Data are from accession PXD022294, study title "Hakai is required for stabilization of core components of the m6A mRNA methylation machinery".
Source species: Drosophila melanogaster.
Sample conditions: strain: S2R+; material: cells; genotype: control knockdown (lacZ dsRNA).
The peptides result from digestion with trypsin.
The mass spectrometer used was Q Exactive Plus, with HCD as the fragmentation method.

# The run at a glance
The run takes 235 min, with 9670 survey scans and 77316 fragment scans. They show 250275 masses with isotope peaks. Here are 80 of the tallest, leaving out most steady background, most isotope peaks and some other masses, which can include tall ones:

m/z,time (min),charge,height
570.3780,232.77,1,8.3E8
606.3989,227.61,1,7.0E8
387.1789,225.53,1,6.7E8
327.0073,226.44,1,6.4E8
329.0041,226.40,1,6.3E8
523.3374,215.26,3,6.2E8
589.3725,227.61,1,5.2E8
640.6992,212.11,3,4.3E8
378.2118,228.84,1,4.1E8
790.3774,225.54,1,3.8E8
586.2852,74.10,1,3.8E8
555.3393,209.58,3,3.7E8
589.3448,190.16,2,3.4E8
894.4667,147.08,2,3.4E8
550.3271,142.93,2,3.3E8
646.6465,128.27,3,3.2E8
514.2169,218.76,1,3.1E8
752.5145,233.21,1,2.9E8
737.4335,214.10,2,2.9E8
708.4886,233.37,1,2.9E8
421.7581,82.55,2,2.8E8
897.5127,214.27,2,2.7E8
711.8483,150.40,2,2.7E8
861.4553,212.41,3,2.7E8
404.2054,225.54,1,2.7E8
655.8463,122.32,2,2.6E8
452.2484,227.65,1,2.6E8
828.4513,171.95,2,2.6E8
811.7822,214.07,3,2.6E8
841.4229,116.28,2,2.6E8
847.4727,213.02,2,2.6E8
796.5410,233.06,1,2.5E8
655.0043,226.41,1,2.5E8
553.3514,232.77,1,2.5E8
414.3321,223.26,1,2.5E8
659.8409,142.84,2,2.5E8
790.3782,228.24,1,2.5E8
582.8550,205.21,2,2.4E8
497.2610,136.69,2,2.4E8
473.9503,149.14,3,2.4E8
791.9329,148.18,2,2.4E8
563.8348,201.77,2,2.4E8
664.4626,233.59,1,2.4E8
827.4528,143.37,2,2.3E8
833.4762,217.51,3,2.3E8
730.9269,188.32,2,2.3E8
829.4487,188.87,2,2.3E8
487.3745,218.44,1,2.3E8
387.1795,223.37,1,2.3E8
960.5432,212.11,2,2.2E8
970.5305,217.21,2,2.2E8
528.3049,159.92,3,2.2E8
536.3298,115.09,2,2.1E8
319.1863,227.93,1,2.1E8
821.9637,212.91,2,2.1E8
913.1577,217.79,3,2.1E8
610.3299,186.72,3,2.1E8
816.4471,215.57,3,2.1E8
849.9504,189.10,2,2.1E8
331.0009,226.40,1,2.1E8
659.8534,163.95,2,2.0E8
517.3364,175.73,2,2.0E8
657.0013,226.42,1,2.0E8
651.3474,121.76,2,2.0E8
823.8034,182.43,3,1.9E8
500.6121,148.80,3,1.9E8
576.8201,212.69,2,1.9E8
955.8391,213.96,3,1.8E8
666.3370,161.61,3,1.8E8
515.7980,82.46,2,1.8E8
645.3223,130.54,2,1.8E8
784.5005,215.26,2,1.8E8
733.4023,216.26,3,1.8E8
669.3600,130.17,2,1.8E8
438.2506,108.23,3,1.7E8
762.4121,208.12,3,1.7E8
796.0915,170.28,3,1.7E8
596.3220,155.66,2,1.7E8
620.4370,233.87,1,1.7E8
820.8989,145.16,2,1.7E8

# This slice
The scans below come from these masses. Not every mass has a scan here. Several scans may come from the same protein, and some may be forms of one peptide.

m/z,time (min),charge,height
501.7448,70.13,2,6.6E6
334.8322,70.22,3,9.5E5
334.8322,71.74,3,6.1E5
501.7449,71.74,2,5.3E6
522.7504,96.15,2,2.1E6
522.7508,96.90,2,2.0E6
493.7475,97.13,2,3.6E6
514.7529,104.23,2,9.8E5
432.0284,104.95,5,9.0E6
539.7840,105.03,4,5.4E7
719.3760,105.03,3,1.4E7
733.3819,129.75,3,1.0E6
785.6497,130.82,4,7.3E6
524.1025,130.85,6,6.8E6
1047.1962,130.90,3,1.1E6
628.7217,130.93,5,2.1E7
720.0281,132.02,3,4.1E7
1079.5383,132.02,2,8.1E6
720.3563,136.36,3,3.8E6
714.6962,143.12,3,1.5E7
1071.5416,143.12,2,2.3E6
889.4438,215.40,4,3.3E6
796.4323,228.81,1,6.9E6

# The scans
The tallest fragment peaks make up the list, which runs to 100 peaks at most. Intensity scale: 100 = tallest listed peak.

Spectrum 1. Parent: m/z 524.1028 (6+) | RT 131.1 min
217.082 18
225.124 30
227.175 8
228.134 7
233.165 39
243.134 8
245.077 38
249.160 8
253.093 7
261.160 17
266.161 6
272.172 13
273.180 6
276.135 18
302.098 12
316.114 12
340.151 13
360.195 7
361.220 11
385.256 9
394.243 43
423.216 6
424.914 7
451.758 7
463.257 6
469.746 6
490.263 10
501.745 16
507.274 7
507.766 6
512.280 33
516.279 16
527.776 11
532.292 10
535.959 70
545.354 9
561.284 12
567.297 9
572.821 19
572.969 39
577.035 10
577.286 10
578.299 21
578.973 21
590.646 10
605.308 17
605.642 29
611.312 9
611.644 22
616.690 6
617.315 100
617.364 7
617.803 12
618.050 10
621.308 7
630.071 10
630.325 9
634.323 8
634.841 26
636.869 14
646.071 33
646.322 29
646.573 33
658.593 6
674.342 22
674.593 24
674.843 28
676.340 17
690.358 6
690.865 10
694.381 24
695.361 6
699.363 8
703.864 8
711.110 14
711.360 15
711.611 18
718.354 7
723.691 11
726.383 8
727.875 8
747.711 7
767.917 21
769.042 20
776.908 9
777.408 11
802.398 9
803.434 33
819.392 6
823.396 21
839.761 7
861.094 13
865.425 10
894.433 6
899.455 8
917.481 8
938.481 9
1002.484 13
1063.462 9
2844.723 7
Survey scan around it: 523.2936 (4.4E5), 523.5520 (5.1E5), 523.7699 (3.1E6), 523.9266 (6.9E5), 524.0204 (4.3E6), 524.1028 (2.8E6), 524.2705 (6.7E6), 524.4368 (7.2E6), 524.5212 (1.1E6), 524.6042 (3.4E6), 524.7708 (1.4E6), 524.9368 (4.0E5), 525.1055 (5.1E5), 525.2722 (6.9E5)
Interpreted peaks: 272.17 is y2 +PR | 385.26 is y3 +L | 532.29 is y4 +M(ox) | 718.35 is y6 +AD | 865.43 is y7 +F | 1002.48 is y8 +H | 501.75 is y8²⁺ | 634.32 is y10²⁺ +HK | 423.22 is y10³⁺ | 690.87 is y11²⁺ +I | 726.38 is y12²⁺ +A | 776.91 is y13²⁺ +T | 561.28 is y14³⁺ +E | 769.04 is y19³⁺ | 823.40 is y20³⁺ +Y | 861.09 is y21³⁺ +L | 228.13 is b3 +AVG | 938.48 is y8-CH4SO | 469.75 is y8-CH4SO²⁺ | 694.38 is y12-CH4SO²⁺ | 777.41 is y13²⁺ isotope
Call: AVGAFILYHDKENETAIHKHFADM(ox)LPR [90%]

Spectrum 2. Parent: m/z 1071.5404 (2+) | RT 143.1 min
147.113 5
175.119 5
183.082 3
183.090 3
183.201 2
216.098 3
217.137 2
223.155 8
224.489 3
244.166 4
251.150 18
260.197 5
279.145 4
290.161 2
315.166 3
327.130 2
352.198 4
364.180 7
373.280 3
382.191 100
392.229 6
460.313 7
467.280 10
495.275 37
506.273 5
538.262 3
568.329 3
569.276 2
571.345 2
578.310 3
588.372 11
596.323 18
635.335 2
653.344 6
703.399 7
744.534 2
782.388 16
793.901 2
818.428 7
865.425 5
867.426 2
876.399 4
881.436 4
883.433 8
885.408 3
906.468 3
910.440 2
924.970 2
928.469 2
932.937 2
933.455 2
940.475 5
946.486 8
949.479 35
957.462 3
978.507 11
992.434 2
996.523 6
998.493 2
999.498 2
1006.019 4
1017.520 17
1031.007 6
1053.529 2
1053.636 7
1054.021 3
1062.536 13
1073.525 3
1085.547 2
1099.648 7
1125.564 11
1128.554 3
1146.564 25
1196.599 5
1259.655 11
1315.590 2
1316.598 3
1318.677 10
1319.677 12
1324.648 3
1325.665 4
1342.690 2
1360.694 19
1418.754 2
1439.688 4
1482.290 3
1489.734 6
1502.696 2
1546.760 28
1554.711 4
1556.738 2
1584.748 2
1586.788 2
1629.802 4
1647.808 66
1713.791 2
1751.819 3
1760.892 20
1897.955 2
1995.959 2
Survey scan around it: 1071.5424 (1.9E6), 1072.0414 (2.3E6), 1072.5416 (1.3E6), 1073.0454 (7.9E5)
Interpreted peaks: 147.11 is y1 +K | 260.20 is y2 +L | 373.28 is y3 +L | 460.31 is y4 +S | 588.37 is y5 +Q | 703.40 is y6 +D | 818.43 is y7 +D | 946.49 is y8 +Q | 1017.52 is y9 +A | 1146.56 is y10 +E | 1259.66 is y11 +I | 1360.69 is y12 +T | 1489.73 is y13 +E | 1546.76 is y14 +G | 1647.81 is y15 +T | 1760.89 is y16 +I | 1897.96 is y17 +H | 949.48 is y17²⁺ | 1006.02 is y18²⁺ +I | 382.19 is b3 +MIH | 495.28 is b4 +I | 596.32 is b5 +T | 653.34 is b6 +G | 782.39 is b7 +E | 883.43 is b8 +T | 996.52 is b9 +I | 1125.56 is b10 +E | 1196.60 is b11 +A | 1324.65 is b12 +Q | 1439.69 is b13 +D | 1554.71 is b14 +D | 885.41 is b16²⁺ +QS | 1995.96 is b18 +LL | 998.49 is b18²⁺ | 571.35 is y5-NH3 | 928.47 is y8-H2O | 1128.55 is y10-H2O | 1342.69 is y12-H2O | 1629.80 is y15-H2O | 940.48 is y17-H2O²⁺ | 364.18 is b3-H2O | 578.31 is b5-H2O | 635.34 is b6-H2O | 865.43 is b8-H2O | 978.51 is b9-H2O | 876.40 is b16-H2O²⁺ | 932.94 is b17-H2O²⁺ | 217.14 is a2 | 467.28 is a4 | 568.33 is a5 | 1062.54 is precursor-H2O²⁺ | 216.10 is int. QS | 223.16 is int. IH-CO | 251.15 is int. IH | 352.20 is int. HIT
Call: MIHITGETIEAQDDQSLLK [99%]

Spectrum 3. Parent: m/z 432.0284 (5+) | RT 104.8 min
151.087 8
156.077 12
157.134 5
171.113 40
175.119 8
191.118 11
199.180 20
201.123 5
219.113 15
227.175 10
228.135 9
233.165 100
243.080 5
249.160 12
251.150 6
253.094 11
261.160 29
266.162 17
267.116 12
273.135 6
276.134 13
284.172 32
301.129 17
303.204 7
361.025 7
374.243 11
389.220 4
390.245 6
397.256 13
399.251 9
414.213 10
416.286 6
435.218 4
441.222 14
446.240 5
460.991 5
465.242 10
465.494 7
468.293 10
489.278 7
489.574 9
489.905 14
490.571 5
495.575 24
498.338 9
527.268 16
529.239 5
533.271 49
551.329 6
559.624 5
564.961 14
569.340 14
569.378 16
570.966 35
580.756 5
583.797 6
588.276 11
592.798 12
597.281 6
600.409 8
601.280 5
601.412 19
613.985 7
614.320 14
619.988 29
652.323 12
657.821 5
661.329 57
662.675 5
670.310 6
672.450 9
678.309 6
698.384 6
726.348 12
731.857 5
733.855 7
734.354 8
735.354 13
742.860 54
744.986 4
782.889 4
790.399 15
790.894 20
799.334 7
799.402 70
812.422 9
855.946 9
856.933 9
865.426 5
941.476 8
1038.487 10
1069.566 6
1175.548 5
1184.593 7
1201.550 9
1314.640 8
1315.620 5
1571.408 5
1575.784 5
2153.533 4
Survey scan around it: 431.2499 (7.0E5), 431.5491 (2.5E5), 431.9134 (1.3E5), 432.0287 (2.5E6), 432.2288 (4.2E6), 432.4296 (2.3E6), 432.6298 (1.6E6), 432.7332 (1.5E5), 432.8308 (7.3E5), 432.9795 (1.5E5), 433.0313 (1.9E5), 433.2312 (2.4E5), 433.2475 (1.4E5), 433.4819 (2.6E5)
Against scan 1, the neutral mass is about 983.47 Da lighter. The peaks in common include scan 1's b3. Moved by the same mass, divided by the ion's charge: scan 1's y19³⁺ to 441.22 (y11³⁺ here), y20³⁺ to 495.58 (y12³⁺ here), y21³⁺ to 533.27 (y13³⁺ here).
Interpreted peaks: 284.17 is y2 +HK | 397.26 is y3 +I | 468.29 is y4 +A | 569.34 is y5 +T | 698.38 is y6 +E | 812.42 is y7 +N | 941.48 is y8 +E | 1069.57 is y9 +K | 1184.59 is y10 +D | 592.80 is y10²⁺ | 661.33 is y11²⁺ +H | 441.22 is y11³⁺ | 742.86 is y12²⁺ +Y | 495.58 is y12³⁺ | 799.40 is y13²⁺ +L | 533.27 is y13³⁺ | 855.95 is y14²⁺ +I | 570.97 is y14³⁺ | 619.99 is y15³⁺ +F | 662.68 is y17³⁺ +GA | 171.11 is b2 +AV | 228.14 is b3 +G | 446.24 is b5 +AF | 266.16 is y2-H2O | 551.33 is y5-H2O | 583.80 is y10-H2O²⁺ | 652.32 is y11-H2O²⁺ | 733.86 is y12-H2O²⁺ | 734.35 is y12-NH3²⁺ | 790.40 is y13-H2O²⁺ | 790.89 is y13-NH3²⁺ | 191.12 is int. AF-CO | 199.18 is int. IL-CO | 219.11 is int. AF | 227.18 is int. IL | 233.17 is int. FI-CO | 251.15 is int. IH | 253.09 is int. HD | 261.16 is int. FI | 273.14 is int. YH-CO | 276.13 is int. GAF | 301.13 is int. YH | 374.24 is int. FIL | 389.22 is int. GAFI | 414.21 is int. LYH | 529.24 is int. LYHD
Call: AVGAFILYHDKENETAIHK [99%]

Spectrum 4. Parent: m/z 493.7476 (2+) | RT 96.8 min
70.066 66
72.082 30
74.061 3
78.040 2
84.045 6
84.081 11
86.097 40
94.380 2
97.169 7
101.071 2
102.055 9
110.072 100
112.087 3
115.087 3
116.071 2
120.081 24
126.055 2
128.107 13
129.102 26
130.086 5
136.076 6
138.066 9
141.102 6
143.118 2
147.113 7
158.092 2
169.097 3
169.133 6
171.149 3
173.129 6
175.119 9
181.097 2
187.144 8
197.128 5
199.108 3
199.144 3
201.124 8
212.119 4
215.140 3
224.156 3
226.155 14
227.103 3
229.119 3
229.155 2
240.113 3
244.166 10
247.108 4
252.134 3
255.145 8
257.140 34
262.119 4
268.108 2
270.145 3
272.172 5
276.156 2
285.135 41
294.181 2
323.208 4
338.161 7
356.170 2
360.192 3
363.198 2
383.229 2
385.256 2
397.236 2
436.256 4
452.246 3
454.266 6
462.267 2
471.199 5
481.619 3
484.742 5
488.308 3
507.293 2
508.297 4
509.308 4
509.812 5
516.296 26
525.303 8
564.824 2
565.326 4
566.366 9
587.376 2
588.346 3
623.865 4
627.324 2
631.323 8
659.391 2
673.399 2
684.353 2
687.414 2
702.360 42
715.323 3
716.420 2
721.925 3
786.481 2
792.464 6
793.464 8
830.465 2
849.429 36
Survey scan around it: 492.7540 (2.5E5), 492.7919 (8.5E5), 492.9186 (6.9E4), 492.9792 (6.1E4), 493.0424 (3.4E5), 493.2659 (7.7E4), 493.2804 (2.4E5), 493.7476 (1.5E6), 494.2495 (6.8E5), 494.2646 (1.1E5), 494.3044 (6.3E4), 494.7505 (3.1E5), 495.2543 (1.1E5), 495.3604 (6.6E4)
Interpreted peaks: 175.12 is y1 +R | 272.17 is y2 +P | 385.26 is y3 +L | 516.30 is y4 +M | 631.32 is y5 +D | 702.36 is y6 +A | 849.43 is y7 +F | 285.14 is b2 +HF | 356.17 is b3 +A | 471.20 is b4 +D | 715.32 is b6 +ML | 158.09 is y1-NH3 | 255.15 is y2-NH3 | 684.35 is y6-H2O | 338.16 is b3-H2O | 257.14 is a2 | 484.74 is precursor-H2O²⁺ | 70.07 is P immonium | 86.10 is L/I immonium | 110.07 is H immonium | 112.09 is R-NH3 immonium | 120.08 is F immonium
Call: HFADMLPR [99%]
Probably co-isolated: APTIAAPVVEPKPEPPKPK/4 at m/z 492.29, with 147.11 is y1 | 169.10 is b2 | 244.17 is y2 | 270.15 is b3 | 383.23 is b4 | 454.27 is b5 | 525.30 is b6 | 566.37 is y5 | 792.46 is y7

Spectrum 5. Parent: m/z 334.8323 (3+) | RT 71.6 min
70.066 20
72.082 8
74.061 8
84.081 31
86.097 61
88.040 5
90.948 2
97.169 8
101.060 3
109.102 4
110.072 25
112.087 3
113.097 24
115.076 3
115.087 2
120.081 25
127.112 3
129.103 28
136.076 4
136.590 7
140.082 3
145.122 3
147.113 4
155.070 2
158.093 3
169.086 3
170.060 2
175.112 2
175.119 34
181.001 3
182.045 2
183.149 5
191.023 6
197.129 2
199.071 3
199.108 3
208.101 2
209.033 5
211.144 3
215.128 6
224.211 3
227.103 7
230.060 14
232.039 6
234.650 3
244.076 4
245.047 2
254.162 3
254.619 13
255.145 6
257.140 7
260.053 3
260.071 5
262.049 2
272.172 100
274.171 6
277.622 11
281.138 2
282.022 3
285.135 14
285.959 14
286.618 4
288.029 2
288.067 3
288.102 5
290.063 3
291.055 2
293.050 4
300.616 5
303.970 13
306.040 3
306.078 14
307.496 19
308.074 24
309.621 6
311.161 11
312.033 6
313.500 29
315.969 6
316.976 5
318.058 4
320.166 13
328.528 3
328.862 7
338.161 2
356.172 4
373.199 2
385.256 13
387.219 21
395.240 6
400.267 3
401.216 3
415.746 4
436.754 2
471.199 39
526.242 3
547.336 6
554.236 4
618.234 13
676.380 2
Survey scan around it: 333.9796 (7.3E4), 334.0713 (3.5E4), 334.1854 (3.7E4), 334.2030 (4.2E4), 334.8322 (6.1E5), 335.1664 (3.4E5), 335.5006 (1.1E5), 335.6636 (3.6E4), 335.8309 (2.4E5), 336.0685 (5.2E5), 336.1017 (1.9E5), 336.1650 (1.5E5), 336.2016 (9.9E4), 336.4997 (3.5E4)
Compared with scan 4, the neutral mass is about 15.99 Da heavier. The peaks in common include that scan's b2, b3, b4, y1, y2 and y3.
Interpreted peaks: 175.12 is y1 +R | 272.17 is y2 +P | 136.59 is y2²⁺ | 385.26 is y3 +L | 285.14 is b2 +HF | 356.17 is b3 +A | 471.20 is b4 +D | 618.23 is b5 +M(ox) | 309.62 is b5²⁺ | 158.09 is y1-NH3 | 254.16 is y2-H2O | 255.15 is y2-NH3 | 338.16 is b3-H2O | 554.24 is b5-CH4SO | 300.62 is b5-H2O²⁺ | 257.14 is a2 | 313.50 is precursor-CH4SO³⁺ | 183.15 is int. LP-CO | 211.14 is int. LP | 70.07 is P immonium | 86.10 is L/I immonium | 88.04 is D immonium | 110.07 is H immonium | 112.09 is R-NH3 immonium | 120.08 is F immonium
Call: HFADM(ox)LPR [99%]

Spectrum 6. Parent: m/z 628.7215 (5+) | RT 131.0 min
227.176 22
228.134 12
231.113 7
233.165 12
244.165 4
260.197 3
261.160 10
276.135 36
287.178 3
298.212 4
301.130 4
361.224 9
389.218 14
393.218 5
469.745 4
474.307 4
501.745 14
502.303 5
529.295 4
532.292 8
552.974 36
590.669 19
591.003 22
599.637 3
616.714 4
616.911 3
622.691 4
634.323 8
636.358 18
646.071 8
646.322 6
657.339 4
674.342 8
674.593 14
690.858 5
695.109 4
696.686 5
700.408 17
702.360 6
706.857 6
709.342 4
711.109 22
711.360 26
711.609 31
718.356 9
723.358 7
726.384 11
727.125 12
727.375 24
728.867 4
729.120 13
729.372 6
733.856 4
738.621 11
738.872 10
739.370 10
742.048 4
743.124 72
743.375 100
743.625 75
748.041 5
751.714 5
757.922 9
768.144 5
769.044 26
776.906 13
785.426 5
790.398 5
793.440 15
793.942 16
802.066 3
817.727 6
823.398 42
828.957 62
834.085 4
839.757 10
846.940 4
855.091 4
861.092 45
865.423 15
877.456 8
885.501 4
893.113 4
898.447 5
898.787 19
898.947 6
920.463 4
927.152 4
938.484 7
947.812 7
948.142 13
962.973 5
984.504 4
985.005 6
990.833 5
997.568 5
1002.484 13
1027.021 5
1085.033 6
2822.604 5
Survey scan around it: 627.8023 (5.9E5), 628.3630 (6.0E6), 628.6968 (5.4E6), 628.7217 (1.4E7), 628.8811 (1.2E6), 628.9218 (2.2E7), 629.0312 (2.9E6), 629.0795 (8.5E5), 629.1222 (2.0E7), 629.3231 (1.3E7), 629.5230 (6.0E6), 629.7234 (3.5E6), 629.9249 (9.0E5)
Same neutral mass as scan 1, at another charge and at about the same time. Recurring here: that scan's y8²⁺, y10²⁺, y11²⁺, y12²⁺, y13²⁺, y19³⁺, y20³⁺ and y21³⁺.
Interpreted peaks: 532.29 is y4 | 718.36 is y6 +AD | 865.42 is y7 +F | 1002.48 is y8 +H | 501.75 is y8²⁺ | 634.32 is y10²⁺ +HK | 690.86 is y11²⁺ +I | 726.38 is y12²⁺ +A | 776.91 is y13²⁺ +T | 898.45 is y15²⁺ +NE | 962.97 is y16²⁺ +E | 1027.02 is y17²⁺ +K | 723.36 is y18³⁺ +D | 769.04 is y19³⁺ +H | 823.40 is y20³⁺ +Y | 861.09 is y21³⁺ +L | 898.79 is y22³⁺ +I | 947.81 is y23³⁺ +F | 228.13 is b3 +AVG | 938.48 is y8-CH4SO | 469.75 is y8-CH4SO²⁺ | 276.14 is int. GAF | 389.22 is int. GAFI | 898.95 is y15²⁺ isotope | 948.14 is y23³⁺ isotope
Call: AVGAFILYHDKENETAIHKHFADM(ox)LPR [99%]

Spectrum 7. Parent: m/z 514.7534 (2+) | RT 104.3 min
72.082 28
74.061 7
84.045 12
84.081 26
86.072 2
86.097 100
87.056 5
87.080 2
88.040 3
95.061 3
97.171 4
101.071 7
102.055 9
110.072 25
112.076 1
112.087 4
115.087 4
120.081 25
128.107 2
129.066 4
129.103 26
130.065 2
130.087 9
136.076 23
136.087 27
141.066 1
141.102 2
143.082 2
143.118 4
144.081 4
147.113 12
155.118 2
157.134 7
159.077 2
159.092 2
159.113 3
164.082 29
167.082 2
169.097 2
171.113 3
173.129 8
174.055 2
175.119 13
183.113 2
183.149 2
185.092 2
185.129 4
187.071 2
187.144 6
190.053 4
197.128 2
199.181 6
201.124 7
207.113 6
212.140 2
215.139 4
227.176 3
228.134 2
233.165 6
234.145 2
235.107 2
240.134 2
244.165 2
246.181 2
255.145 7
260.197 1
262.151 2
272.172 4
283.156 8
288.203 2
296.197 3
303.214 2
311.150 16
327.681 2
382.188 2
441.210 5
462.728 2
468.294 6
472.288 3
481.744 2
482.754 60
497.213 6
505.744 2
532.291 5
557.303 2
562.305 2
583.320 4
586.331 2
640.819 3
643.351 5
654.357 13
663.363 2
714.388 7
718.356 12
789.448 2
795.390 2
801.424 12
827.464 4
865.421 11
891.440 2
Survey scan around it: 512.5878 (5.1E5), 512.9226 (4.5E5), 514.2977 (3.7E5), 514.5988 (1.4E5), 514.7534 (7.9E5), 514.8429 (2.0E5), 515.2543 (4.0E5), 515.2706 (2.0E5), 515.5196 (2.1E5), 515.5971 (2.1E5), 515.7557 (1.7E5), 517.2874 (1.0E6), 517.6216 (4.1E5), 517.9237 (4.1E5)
Against scan 5, this peptide measures about 26.02 Da heavier. The peaks in common include that scan's y1 and y2. Moved by the same mass: scan 5's b2 to 311.15, b3 to 382.19, b4 to 497.21.
Interpreted peaks: 175.12 is y1 +R | 272.17 is y2 +P | 532.29 is y4 +M(ox)L | 718.36 is y6 +AD | 865.42 is y7 +F | 164.08 is b1 +(+26)-H | 311.15 is b2 +F | 382.19 is b3 +A | 497.21 is b4 +D | 255.15 is y2-NH3 | 468.29 is y4-CH4SO | 583.32 is y5-CH4SO | 654.36 is y6-CH4SO | 801.42 is y7-CH4SO | 136.09 is a1 | 283.16 is a2 | 482.75 is precursor-CH4SO²⁺ | 505.74 is precursor-H2O²⁺ | 86.10 is L/I immonium | 88.04 is D immonium | 110.07 is H immonium | 112.09 is R-NH3 immonium | 120.08 is F immonium
Call: (+26)-HFADM(ox)LPR [85%]

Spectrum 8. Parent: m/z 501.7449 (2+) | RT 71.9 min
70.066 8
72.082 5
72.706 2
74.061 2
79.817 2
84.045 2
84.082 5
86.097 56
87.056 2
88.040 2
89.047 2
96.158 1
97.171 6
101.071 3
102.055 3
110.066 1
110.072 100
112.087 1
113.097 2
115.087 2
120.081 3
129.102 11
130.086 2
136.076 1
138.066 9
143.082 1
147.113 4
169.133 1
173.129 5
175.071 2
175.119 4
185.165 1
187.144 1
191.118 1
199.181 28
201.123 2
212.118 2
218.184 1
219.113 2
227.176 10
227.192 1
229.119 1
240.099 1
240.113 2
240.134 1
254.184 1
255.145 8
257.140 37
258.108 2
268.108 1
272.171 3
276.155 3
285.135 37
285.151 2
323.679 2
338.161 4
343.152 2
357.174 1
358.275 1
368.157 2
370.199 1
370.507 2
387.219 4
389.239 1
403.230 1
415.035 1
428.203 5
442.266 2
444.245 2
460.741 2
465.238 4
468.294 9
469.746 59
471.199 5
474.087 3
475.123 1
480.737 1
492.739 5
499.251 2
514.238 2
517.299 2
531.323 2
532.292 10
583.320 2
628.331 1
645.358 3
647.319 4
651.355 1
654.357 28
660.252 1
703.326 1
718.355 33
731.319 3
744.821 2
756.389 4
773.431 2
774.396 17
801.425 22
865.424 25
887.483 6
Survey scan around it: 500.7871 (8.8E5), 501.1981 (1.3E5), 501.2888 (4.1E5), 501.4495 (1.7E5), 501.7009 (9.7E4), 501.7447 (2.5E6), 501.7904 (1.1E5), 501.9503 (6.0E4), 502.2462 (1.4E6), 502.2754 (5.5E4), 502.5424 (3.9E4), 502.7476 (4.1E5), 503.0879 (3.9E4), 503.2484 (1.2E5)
Same neutral mass as scan 5, in a different charge state and at about the same time. Shared peaks include that scan's b2, b4, y1 and y2.
Interpreted peaks: 175.12 is y1 +R | 272.17 is y2 +P | 532.29 is y4 +M(ox)L | 647.32 is y5 +D | 718.36 is y6 +A | 865.42 is y7 +F | 285.14 is b2 +HF | 471.20 is b4 +AD | 731.32 is b6 +M(ox)L | 255.15 is y2-NH3 | 468.29 is y4-CH4SO | 583.32 is y5-CH4SO | 654.36 is y6-CH4SO | 801.43 is y7-CH4SO | 338.16 is b3-H2O | 257.14 is a2 | 703.33 is a6 | 469.75 is precursor-CH4SO²⁺ | 492.74 is precursor-H2O²⁺ | 191.12 is int. FA-CO | 219.11 is int. FA | 70.07 is P immonium | 86.10 is L/I immonium | 88.04 is D immonium | 110.07 is H immonium | 112.09 is R-NH3 immonium | 120.08 is F immonium
Call: HFADM(ox)LPR [99%]

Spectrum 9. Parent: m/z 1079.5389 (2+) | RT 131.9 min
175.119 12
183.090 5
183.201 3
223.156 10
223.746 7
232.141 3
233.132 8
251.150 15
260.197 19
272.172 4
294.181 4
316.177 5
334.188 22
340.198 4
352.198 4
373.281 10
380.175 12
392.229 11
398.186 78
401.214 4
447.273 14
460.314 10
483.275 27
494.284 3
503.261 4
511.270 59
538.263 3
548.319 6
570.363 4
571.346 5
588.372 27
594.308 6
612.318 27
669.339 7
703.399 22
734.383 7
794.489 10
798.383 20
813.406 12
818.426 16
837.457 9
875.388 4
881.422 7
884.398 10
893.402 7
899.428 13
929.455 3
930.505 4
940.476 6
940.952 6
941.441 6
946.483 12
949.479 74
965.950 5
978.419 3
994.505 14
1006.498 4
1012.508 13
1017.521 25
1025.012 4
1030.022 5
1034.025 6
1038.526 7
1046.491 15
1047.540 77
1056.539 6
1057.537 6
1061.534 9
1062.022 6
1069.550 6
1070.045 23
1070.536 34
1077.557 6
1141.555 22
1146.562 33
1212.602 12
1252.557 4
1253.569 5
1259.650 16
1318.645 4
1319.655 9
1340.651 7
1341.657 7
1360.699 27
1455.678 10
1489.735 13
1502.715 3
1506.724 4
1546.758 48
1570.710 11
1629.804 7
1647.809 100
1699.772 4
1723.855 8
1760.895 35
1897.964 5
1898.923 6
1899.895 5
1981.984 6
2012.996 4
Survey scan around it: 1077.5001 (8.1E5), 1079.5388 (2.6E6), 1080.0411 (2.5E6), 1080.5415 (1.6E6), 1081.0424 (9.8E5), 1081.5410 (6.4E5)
Against scan 2, this peptide measures about 16.00 Da heavier. Shared peaks include scan 2's y11, y12, y13, y14, y15, y16, y17 and y17²⁺. Moved by the same mass: scan 2's b3 to 398.19, b4 to 511.27, b5 to 612.32, b6 to 669.34, b7 to 798.38.
Interpreted peaks: 260.20 is y2 +LK | 373.28 is y3 +L | 460.31 is y4 +S | 588.37 is y5 +Q | 703.40 is y6 +D | 818.43 is y7 +D | 946.48 is y8 +Q | 1017.52 is y9 +A | 1146.56 is y10 +E | 1259.65 is y11 +I | 1360.70 is y12 +T | 1489.74 is y13 +E | 1546.76 is y14 +G | 1647.81 is y15 +T | 1760.90 is y16 +I | 1897.96 is y17 +H | 949.48 is y17²⁺ | 398.19 is b3 +M(ox)IH | 511.27 is b4 +I | 612.32 is b5 +T | 669.34 is b6 +G | 798.38 is b7 +E | 899.43 is b8 +T | 1012.51 is b9 +I | 1141.56 is b10 +E | 1212.60 is b11 +A | 1340.65 is b12 +Q | 1455.68 is b13 +D | 1570.71 is b14 +D | 893.40 is b16²⁺ +QS | 570.36 is y5-H2O | 571.35 is y5-NH3 | 929.46 is y8-NH3 | 1629.80 is y15-H2O | 940.48 is y17-H2O²⁺ | 334.19 is b3-CH4SO | 380.18 is b3-H2O | 447.27 is b4-CH4SO | 548.32 is b5-CH4SO | 594.31 is b5-H2O | 734.38 is b7-CH4SO | 881.42 is b8-H2O | 994.51 is b9-H2O | 1077.56 is b10-CH4SO | 884.40 is b16-H2O²⁺ | 233.13 is a2 | 483.28 is a4 | 1047.54 is precursor-CH4SO²⁺ | 1070.54 is precursor-H2O²⁺ | 223.16 is int. IH-CO | 251.15 is int. IH | 352.20 is int. HIT | 1341.66 is b12 isotope
Call: M(ox)IHITGETIEAQDDQSLLK [99%]

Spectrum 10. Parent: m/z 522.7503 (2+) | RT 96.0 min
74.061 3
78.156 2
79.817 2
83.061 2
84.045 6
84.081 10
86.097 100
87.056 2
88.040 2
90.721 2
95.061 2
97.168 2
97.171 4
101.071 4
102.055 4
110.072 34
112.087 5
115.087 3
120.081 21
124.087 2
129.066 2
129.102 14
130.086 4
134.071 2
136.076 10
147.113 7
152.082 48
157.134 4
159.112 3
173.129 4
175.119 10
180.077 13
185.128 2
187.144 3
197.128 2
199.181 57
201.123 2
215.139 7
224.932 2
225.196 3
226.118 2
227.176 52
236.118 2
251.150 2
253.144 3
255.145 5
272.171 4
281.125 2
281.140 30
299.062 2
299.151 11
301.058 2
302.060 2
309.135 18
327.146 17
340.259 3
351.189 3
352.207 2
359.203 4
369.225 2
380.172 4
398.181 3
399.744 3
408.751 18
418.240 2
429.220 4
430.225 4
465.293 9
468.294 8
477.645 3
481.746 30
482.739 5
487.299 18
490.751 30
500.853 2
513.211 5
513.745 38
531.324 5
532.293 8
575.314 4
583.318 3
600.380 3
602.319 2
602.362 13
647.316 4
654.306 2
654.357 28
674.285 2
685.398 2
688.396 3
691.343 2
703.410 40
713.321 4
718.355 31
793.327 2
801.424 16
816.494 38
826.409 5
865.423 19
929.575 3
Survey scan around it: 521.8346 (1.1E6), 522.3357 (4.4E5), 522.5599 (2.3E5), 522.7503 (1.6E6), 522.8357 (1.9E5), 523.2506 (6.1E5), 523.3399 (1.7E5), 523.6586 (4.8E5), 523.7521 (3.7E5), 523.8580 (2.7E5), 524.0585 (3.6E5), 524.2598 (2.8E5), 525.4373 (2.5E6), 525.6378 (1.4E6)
Against scan 8, the neutral mass is about 42.01 Da heavier. Recurring here: scan 8's y1, y2, y4, y5, y6 and y7. Moved by the same mass: scan 8's b2 to 327.15, b4 to 513.21.
Interpreted peaks: 175.12 is y1 +R | 272.17 is y2 +P | 532.29 is y4 +M(ox)L | 647.32 is y5 +D | 718.36 is y6 +A | 865.42 is y7 +F | 180.08 is b1 +(ac)-H | 327.15 is b2 +F | 398.18 is b3 +A | 513.21 is b4 +D | 255.15 is y2-NH3 | 468.29 is y4-CH4SO | 583.32 is y5-CH4SO | 654.36 is y6-CH4SO | 801.42 is y7-CH4SO | 309.14 is b2-H2O | 380.17 is b3-H2O | 152.08 is a1 | 299.15 is a2 | 490.75 is precursor-CH4SO²⁺ | 513.75 is precursor-H2O²⁺ | 86.10 is L/I immonium | 88.04 is D immonium | 110.07 is H immonium | 112.09 is R-NH3 immonium | 120.08 is F immonium
Call: (ac)-HFADM(ox)LPR [85%]

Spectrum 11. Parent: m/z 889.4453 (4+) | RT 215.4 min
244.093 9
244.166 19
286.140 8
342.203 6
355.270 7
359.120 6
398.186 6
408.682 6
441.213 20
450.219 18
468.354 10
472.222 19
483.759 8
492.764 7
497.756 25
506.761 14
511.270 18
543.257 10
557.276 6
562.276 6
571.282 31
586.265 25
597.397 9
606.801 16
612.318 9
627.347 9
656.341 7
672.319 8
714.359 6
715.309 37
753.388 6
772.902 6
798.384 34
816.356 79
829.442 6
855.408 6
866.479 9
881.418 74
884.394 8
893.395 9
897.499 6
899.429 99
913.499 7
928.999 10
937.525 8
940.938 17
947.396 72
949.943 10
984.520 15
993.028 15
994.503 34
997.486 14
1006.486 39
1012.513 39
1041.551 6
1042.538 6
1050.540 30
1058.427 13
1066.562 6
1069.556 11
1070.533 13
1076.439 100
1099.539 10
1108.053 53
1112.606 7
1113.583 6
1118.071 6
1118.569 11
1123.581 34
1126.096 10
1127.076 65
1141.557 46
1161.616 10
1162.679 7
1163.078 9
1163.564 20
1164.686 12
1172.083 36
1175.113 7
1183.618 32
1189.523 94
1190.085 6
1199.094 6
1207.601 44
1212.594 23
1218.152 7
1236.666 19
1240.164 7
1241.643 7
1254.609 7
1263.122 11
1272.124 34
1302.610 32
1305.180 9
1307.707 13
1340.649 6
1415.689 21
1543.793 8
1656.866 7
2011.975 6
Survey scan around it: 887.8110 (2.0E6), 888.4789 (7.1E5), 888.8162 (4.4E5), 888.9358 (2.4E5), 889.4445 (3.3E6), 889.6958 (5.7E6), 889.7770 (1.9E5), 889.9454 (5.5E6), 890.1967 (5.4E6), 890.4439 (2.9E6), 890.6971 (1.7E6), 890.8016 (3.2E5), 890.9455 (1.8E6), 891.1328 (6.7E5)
Relative to scan 9, this peptide measures about 1396.69 Da heavier. The peaks in common include that scan's b5, b7, b8, b9, b10, b11, b12 and b16²⁺. Moved by the same mass: that scan's y2 to 1656.87 (y13 here).
Interpreted peaks: 244.17 is y2 +PK | 472.22 is y3 +C(nem) | 586.27 is y4 +N | 715.31 is y5 +E | 816.36 is y6 +T | 408.68 is y6²⁺ | 947.40 is y7 +M | 1076.44 is y8 +E | 1189.52 is y9 +I | 1302.61 is y10 +L | 1415.69 is y11 +L | 1543.79 is y12 +K | 1656.87 is y13 +L | 929.00 is y15²⁺ +SL | 993.03 is y16²⁺ +Q | 1050.54 is y17²⁺ +D | 1108.05 is y18²⁺ +D | 1172.08 is y19²⁺ +Q | 1207.60 is y20²⁺ +A | 1272.12 is y21²⁺ +E | 398.19 is b3 +M(ox)IH | 511.27 is b4 +I | 612.32 is b5 +T | 798.38 is b7 +GE | 899.43 is b8 +T | 450.22 is b8²⁺ | 1012.51 is b9 +I | 506.76 is b9²⁺ | 1141.56 is b10 +E | 571.28 is b10²⁺ | 1212.59 is b11 +A | 606.80 is b11²⁺ | 1340.65 is b12 +Q | 893.40 is b16²⁺ | 949.94 is b17²⁺ +L | 2011.98 is b18 +L | 1006.49 is b18²⁺ | 1070.53 is b19²⁺ +K | 1127.08 is b20²⁺ +L | 1183.62 is b21²⁺ +L | 1240.16 is b22²⁺ +I | 1058.43 is y8-H2O | 984.52 is y16-NH3²⁺ | 1099.54 is y18-NH3²⁺ | 1163.08 is y19-H2O²⁺ | 1163.56 is y19-NH3²⁺ | 1199.09 is y20-NH3²⁺ | 1263.12 is y21-H2O²⁺ | 881.42 is b8-H2O | 441.21 is b8-H2O²⁺ | 994.50 is b9-H2O | 497.76 is b9-H2O²⁺ | 562.28 is b10-H2O²⁺ | 884.39 is b16-H2O²⁺ | 940.94 is b17-H2O²⁺ | 997.49 is b18-H2O²⁺ | 1118.07 is b20-H2O²⁺ | 1118.57 is b20-NH3²⁺ | 1175.11 is b21-NH3²⁺ | 244.09 is int. QD | 355.27 is int. LLK | 359.12 is int. QDD | 468.35 is int. LLKL
Call: M(ox)IHITGETIEAQDDQSLLKLLIEMTENC(nem)PK [99%]

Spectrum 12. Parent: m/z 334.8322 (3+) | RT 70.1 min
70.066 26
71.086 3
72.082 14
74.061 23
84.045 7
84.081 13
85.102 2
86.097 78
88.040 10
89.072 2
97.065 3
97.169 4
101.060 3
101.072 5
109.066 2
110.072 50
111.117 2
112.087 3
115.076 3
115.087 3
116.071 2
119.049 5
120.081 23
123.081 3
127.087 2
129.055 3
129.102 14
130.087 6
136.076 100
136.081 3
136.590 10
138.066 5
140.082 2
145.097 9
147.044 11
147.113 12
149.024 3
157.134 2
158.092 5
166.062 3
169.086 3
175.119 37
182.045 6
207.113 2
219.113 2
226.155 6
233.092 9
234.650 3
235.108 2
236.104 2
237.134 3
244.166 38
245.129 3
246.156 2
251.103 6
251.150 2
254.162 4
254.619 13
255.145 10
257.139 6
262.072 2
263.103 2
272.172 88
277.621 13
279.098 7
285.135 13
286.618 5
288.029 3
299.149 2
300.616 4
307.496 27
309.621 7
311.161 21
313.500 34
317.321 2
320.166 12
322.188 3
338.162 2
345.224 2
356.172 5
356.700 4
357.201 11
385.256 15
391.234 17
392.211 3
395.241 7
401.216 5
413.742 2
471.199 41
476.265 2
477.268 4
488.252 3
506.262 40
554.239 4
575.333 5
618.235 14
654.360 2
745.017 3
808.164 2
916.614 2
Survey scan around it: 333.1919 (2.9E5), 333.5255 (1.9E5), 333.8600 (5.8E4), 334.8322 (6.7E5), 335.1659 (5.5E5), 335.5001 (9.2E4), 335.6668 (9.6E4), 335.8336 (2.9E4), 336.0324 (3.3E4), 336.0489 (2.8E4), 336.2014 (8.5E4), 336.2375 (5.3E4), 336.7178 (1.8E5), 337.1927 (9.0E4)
Same precursor as scan 5, but 2 min earlier. Shared peaks include scan 5's b3, b4, b5, b5²⁺, y1, y2, y2²⁺ and y3.
Interpreted peaks: 175.12 is y1 +R | 272.17 is y2 +P | 136.59 is y2²⁺ | 385.26 is y3 +L | 285.14 is b2 +HF | 356.17 is b3 +A | 471.20 is b4 +D | 236.10 is b4²⁺ | 618.24 is b5 +M(ox) | 309.62 is b5²⁺ | 158.09 is y1-NH3 | 254.16 is y2-H2O | 255.15 is y2-NH3 | 654.36 is y6-CH4SO | 338.16 is b3-H2O | 554.24 is b5-CH4SO | 300.62 is b5-H2O²⁺ | 257.14 is a2 | 313.50 is precursor-CH4SO³⁺ | 219.11 is int. FA | 70.07 is P immonium | 86.10 is L/I immonium | 88.04 is D immonium | 110.07 is H immonium | 112.09 is R-NH3 immonium | 120.08 is F immonium
Call: HFADM(ox)LPR [99%]

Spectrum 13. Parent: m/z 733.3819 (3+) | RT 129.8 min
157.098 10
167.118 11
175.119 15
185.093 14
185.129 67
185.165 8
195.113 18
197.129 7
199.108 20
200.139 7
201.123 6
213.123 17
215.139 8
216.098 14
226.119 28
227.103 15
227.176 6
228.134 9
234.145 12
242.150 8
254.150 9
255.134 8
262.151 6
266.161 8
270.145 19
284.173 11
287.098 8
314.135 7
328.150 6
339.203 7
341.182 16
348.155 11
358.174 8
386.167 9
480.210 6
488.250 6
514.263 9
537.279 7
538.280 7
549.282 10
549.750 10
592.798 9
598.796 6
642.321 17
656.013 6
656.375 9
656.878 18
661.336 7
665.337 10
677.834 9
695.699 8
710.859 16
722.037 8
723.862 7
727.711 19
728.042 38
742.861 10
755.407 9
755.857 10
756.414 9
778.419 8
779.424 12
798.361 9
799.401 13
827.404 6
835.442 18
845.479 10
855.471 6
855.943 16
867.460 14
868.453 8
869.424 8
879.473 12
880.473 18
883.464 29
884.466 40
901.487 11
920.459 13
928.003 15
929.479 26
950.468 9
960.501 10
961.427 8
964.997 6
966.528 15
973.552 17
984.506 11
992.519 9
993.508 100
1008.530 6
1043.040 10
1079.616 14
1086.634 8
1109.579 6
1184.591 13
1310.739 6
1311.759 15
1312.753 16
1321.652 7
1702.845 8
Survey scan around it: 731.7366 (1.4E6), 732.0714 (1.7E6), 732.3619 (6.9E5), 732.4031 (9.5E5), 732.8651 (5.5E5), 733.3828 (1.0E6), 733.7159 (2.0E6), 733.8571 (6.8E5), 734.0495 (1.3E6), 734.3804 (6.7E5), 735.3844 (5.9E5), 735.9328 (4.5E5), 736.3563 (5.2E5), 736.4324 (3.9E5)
Against scan 3, this peptide measures about 42.02 Da heavier. The peaks in common include scan 3's y2, y10, y10²⁺, y12²⁺, y13²⁺ and y14²⁺. Moved by the same mass: that scan's b3 to 270.15, b5 to 488.25.
Interpreted peaks: 284.17 is y2 +HK | 1184.59 is y10 | 592.80 is y10²⁺ | 1321.65 is y11 +H | 742.86 is y12²⁺ +Y | 799.40 is y13²⁺ +L | 855.94 is y14²⁺ +I | 929.48 is y15²⁺ +F | 965.00 is y16²⁺ +A | 993.51 is y17²⁺ +G | 1043.04 is y18²⁺ +V | 695.70 is y18³⁺ | 213.12 is b2 +(ac)-AV | 270.15 is b3 +G | 341.18 is b4 +A | 488.25 is b5 +F | 266.16 is y2-H2O | 984.51 is y17-H2O²⁺ | 195.11 is b2-H2O | 185.13 is a2 | 242.15 is a3 | 727.71 is precursor-NH3³⁺ | 228.13 is int. VGA | 728.04 is precursor-NH3³⁺ isotope
Call: (ac)-AVGAFILYHDKENETAIHK [80%]

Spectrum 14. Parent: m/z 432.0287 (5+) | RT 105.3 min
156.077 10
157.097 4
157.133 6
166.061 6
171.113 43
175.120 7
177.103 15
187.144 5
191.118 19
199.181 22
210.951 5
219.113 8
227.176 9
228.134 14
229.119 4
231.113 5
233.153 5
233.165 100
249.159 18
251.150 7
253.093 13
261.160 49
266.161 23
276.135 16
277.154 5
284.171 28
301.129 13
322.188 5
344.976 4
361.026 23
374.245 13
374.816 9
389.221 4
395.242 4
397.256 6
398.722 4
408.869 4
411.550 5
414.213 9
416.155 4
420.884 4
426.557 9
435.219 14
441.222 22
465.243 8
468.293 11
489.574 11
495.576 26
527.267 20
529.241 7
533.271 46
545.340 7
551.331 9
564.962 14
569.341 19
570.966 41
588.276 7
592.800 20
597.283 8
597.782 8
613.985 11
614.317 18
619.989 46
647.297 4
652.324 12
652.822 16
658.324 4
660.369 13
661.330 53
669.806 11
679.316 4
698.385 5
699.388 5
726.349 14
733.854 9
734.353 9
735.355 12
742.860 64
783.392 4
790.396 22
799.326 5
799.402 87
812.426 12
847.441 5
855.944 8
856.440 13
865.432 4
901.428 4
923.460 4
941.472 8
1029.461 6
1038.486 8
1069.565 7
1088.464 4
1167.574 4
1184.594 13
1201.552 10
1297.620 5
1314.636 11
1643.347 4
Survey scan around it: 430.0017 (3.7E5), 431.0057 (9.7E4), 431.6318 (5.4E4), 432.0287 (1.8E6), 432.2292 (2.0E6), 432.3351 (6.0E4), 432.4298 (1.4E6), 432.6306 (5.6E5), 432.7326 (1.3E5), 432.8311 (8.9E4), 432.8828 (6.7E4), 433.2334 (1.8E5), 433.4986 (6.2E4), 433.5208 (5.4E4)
The same precursor as scan 3 and at about the same time. Shared peaks include that scan's y11³⁺, y12²⁺, y12³⁺, y13²⁺, y13³⁺, y14²⁺, y14³⁺ and y15³⁺.
Interpreted peaks: 284.17 is y2 +HK | 397.26 is y3 +I | 468.29 is y4 +A | 569.34 is y5 +T | 698.39 is y6 +E | 812.43 is y7 +N | 941.47 is y8 +E | 1069.57 is y9 +K | 1184.59 is y10 +D | 592.80 is y10²⁺ | 661.33 is y11²⁺ +H | 441.22 is y11³⁺ | 742.86 is y12²⁺ +Y | 495.58 is y12³⁺ | 799.40 is y13²⁺ +L | 533.27 is y13³⁺ | 855.94 is y14²⁺ +I | 570.97 is y14³⁺ | 619.99 is y15³⁺ +F | 171.11 is b2 +AV | 228.13 is b3 +G | 266.16 is y2-H2O | 551.33 is y5-H2O | 923.46 is y8-H2O | 1167.57 is y10-NH3 | 652.32 is y11-H2O²⁺ | 652.82 is y11-NH3²⁺ | 733.85 is y12-H2O²⁺ | 734.35 is y12-NH3²⁺ | 790.40 is y13-H2O²⁺ | 157.10 is int. VG | 191.12 is int. AF-CO | 199.18 is int. IL-CO | 219.11 is int. AF | 227.18 is int. IL | 233.17 is int. FI-CO | 249.16 is int. LY-CO | 251.15 is int. IH | 253.09 is int. HD | 261.16 is int. FI | 276.14 is int. GAF | 277.15 is int. LY | 301.13 is int. YH | 322.19 is int. AIH | 374.25 is int. FIL | 389.22 is int. GAFI | 414.21 is int. LYH | 416.16 is int. YHD | 529.24 is int. LYHD | 856.44 is y14²⁺ isotope
Call: AVGAFILYHDKENETAIHK [99%]

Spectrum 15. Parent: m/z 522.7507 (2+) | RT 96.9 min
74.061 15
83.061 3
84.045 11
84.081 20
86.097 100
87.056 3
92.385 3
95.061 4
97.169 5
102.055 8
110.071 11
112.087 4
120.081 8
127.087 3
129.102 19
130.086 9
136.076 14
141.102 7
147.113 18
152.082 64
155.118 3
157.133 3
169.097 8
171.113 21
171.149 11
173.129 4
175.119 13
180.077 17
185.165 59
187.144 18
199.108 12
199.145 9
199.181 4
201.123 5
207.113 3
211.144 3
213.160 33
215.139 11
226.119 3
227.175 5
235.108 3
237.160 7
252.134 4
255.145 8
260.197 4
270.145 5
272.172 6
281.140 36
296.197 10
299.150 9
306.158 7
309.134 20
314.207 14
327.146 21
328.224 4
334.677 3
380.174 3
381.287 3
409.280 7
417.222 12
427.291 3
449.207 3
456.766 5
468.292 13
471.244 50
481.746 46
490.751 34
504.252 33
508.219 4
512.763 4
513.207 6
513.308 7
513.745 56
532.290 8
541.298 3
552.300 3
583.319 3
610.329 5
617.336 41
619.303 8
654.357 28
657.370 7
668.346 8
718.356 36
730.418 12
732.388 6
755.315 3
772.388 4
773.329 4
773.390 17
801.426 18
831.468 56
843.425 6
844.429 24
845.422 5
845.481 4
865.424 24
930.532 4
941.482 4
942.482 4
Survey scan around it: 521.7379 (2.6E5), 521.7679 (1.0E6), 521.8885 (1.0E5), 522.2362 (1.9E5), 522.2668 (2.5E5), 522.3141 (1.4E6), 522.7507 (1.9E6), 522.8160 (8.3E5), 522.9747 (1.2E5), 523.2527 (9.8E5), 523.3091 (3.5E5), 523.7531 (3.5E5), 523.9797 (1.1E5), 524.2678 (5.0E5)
The same precursor as scan 10. Shared peaks include that scan's b1, b2, b4, y1, y2, y4, y6 and y7.
Interpreted peaks: 175.12 is y1 +R | 272.17 is y2 +P | 532.29 is y4 +M(ox)L | 718.36 is y6 +AD | 865.42 is y7 +F | 180.08 is b1 +(ac)-H | 327.15 is b2 +F | 513.21 is b4 +AD | 773.33 is b6 +M(ox)L | 255.15 is y2-NH3 | 468.29 is y4-CH4SO | 583.32 is y5-CH4SO | 654.36 is y6-CH4SO | 801.43 is y7-CH4SO | 309.13 is b2-H2O | 380.17 is b3-H2O | 755.32 is b6-H2O | 152.08 is a1 | 299.15 is a2 | 490.75 is precursor-CH4SO²⁺ | 513.75 is precursor-H2O²⁺ | 86.10 is L/I immonium | 110.07 is H immonium | 112.09 is R-NH3 immonium | 120.08 is F immonium
Call: (ac)-HFADM(ox)LPR [75%]

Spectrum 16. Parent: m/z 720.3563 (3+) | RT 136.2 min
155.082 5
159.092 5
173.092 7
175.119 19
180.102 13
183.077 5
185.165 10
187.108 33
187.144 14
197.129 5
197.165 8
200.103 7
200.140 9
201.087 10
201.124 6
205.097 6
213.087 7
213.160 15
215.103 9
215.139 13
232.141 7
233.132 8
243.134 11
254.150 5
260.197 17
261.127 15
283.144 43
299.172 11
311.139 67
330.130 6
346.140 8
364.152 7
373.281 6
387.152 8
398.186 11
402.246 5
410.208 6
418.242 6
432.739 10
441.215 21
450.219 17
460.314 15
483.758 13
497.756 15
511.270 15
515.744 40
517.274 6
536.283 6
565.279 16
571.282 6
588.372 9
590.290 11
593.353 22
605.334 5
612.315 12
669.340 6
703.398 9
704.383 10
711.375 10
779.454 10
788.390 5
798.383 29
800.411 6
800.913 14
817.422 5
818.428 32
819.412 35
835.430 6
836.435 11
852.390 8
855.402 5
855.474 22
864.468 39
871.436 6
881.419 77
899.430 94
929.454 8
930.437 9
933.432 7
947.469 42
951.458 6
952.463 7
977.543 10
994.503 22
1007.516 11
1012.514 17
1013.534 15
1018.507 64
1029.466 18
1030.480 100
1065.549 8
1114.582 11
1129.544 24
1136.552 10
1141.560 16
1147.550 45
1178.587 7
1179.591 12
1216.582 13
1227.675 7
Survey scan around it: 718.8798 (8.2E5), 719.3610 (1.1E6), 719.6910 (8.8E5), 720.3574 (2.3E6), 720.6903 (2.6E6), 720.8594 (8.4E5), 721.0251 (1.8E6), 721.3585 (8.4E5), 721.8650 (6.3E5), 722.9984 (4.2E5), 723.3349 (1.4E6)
Relative to scan 9, the neutral mass is about 0.98 Da heavier. The peaks in common include that scan's b9, b10, y2, y3, y4, y5, y6 and y7. Shifted by that mass: scan 9's y8 to 947.47, y9 to 1018.51, y10 to 1147.55.
Interpreted peaks: 260.20 is y2 +LK | 373.28 is y3 +L | 187.14 is y3²⁺ | 460.31 is y4 +S | 588.37 is y5 +Q | 703.40 is y6 +D | 818.43 is y7 +D | 947.47 is y8 +Q(deam) | 1018.51 is y9 +A | 1147.55 is y10 +E | 261.13 is b2 +M(ox)I | 398.19 is b3 +H | 511.27 is b4 +I | 612.32 is b5 +T | 669.34 is b6 +G | 798.38 is b7 +E | 899.43 is b8 +T | 450.22 is b8²⁺ | 1012.51 is b9 +I | 1141.56 is b10 +E | 571.28 is b10²⁺ | 800.41 is y7-H2O | 929.45 is y8-H2O | 930.44 is y8-NH3 | 1129.54 is y10-H2O | 197.13 is b2-CH4SO | 835.43 is b8-CH4SO | 881.42 is b8-H2O | 441.22 is b8-H2O²⁺ | 994.50 is b9-H2O | 497.76 is b9-H2O²⁺ | 233.13 is a2 | 871.44 is a8 | 173.09 is int. EA-CO | 183.08 is int. EA-H2O | 201.09 is int. EA | 201.12 is int. SL | 215.14 is int. IT | 243.13 is int. IE | 330.13 is int. EAQ(deam)
Call: M(ox)IHITGETIEAQ(deam)DDQSLLK [85%]; M(ox)IHITGETIEAQDDQ(deam)SLLK [10%]

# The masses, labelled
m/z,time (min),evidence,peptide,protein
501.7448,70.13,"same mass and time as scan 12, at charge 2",HFADM(ox)LPR,Karybeta3
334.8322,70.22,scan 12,HFADM(ox)LPR,Karybeta3
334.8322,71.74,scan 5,HFADM(ox)LPR,Karybeta3
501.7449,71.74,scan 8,HFADM(ox)LPR,Karybeta3
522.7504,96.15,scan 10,(ac)-HFADM(ox)LPR,Karybeta3
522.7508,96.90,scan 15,(ac)-HFADM(ox)LPR (uncertain),"Karybeta3, if the peptide is right"
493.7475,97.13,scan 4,HFADMLPR,Karybeta3
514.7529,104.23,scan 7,(+26)-HFADM(ox)LPR,Karybeta3
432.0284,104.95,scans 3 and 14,AVGAFILYHDKENETAIHK,Karybeta3
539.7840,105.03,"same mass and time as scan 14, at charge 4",AVGAFILYHDKENETAIHK,Karybeta3
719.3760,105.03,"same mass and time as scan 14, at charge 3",AVGAFILYHDKENETAIHK,Karybeta3
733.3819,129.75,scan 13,(ac)-AVGAFILYHDKENETAIHK (uncertain),"Karybeta3, if the peptide is right"
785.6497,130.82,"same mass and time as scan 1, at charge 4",AVGAFILYHDKENETAIHKHFADM(ox)LPR,Karybeta3
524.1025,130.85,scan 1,AVGAFILYHDKENETAIHKHFADM(ox)LPR,Karybeta3
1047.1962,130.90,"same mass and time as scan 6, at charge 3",AVGAFILYHDKENETAIHKHFADM(ox)LPR,Karybeta3
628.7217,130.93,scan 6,AVGAFILYHDKENETAIHKHFADM(ox)LPR,Karybeta3
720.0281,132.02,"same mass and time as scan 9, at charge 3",M(ox)IHITGETIEAQDDQSLLK,Karybeta3
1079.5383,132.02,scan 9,M(ox)IHITGETIEAQDDQSLLK,Karybeta3
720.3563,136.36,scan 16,M(ox)IHITGETIEAQ(deam)DDQSLLK (site uncertain),Karybeta3
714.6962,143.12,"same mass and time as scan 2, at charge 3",MIHITGETIEAQDDQSLLK,Karybeta3
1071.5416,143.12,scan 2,MIHITGETIEAQDDQSLLK,Karybeta3
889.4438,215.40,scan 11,M(ox)IHITGETIEAQDDQSLLKLLIEMTENC(nem)PK,Karybeta3
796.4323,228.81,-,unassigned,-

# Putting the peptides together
- Scans 1, 2, 3, 4, 5, 6, 7, 8, 9, 10, 11, 12, 14 and 16: 5 peptides of FI07923p (Karybeta3, Q9VN44). These scans cover residues 193-249 of its 1105 residues. Scans 13 and 15 may belong here too.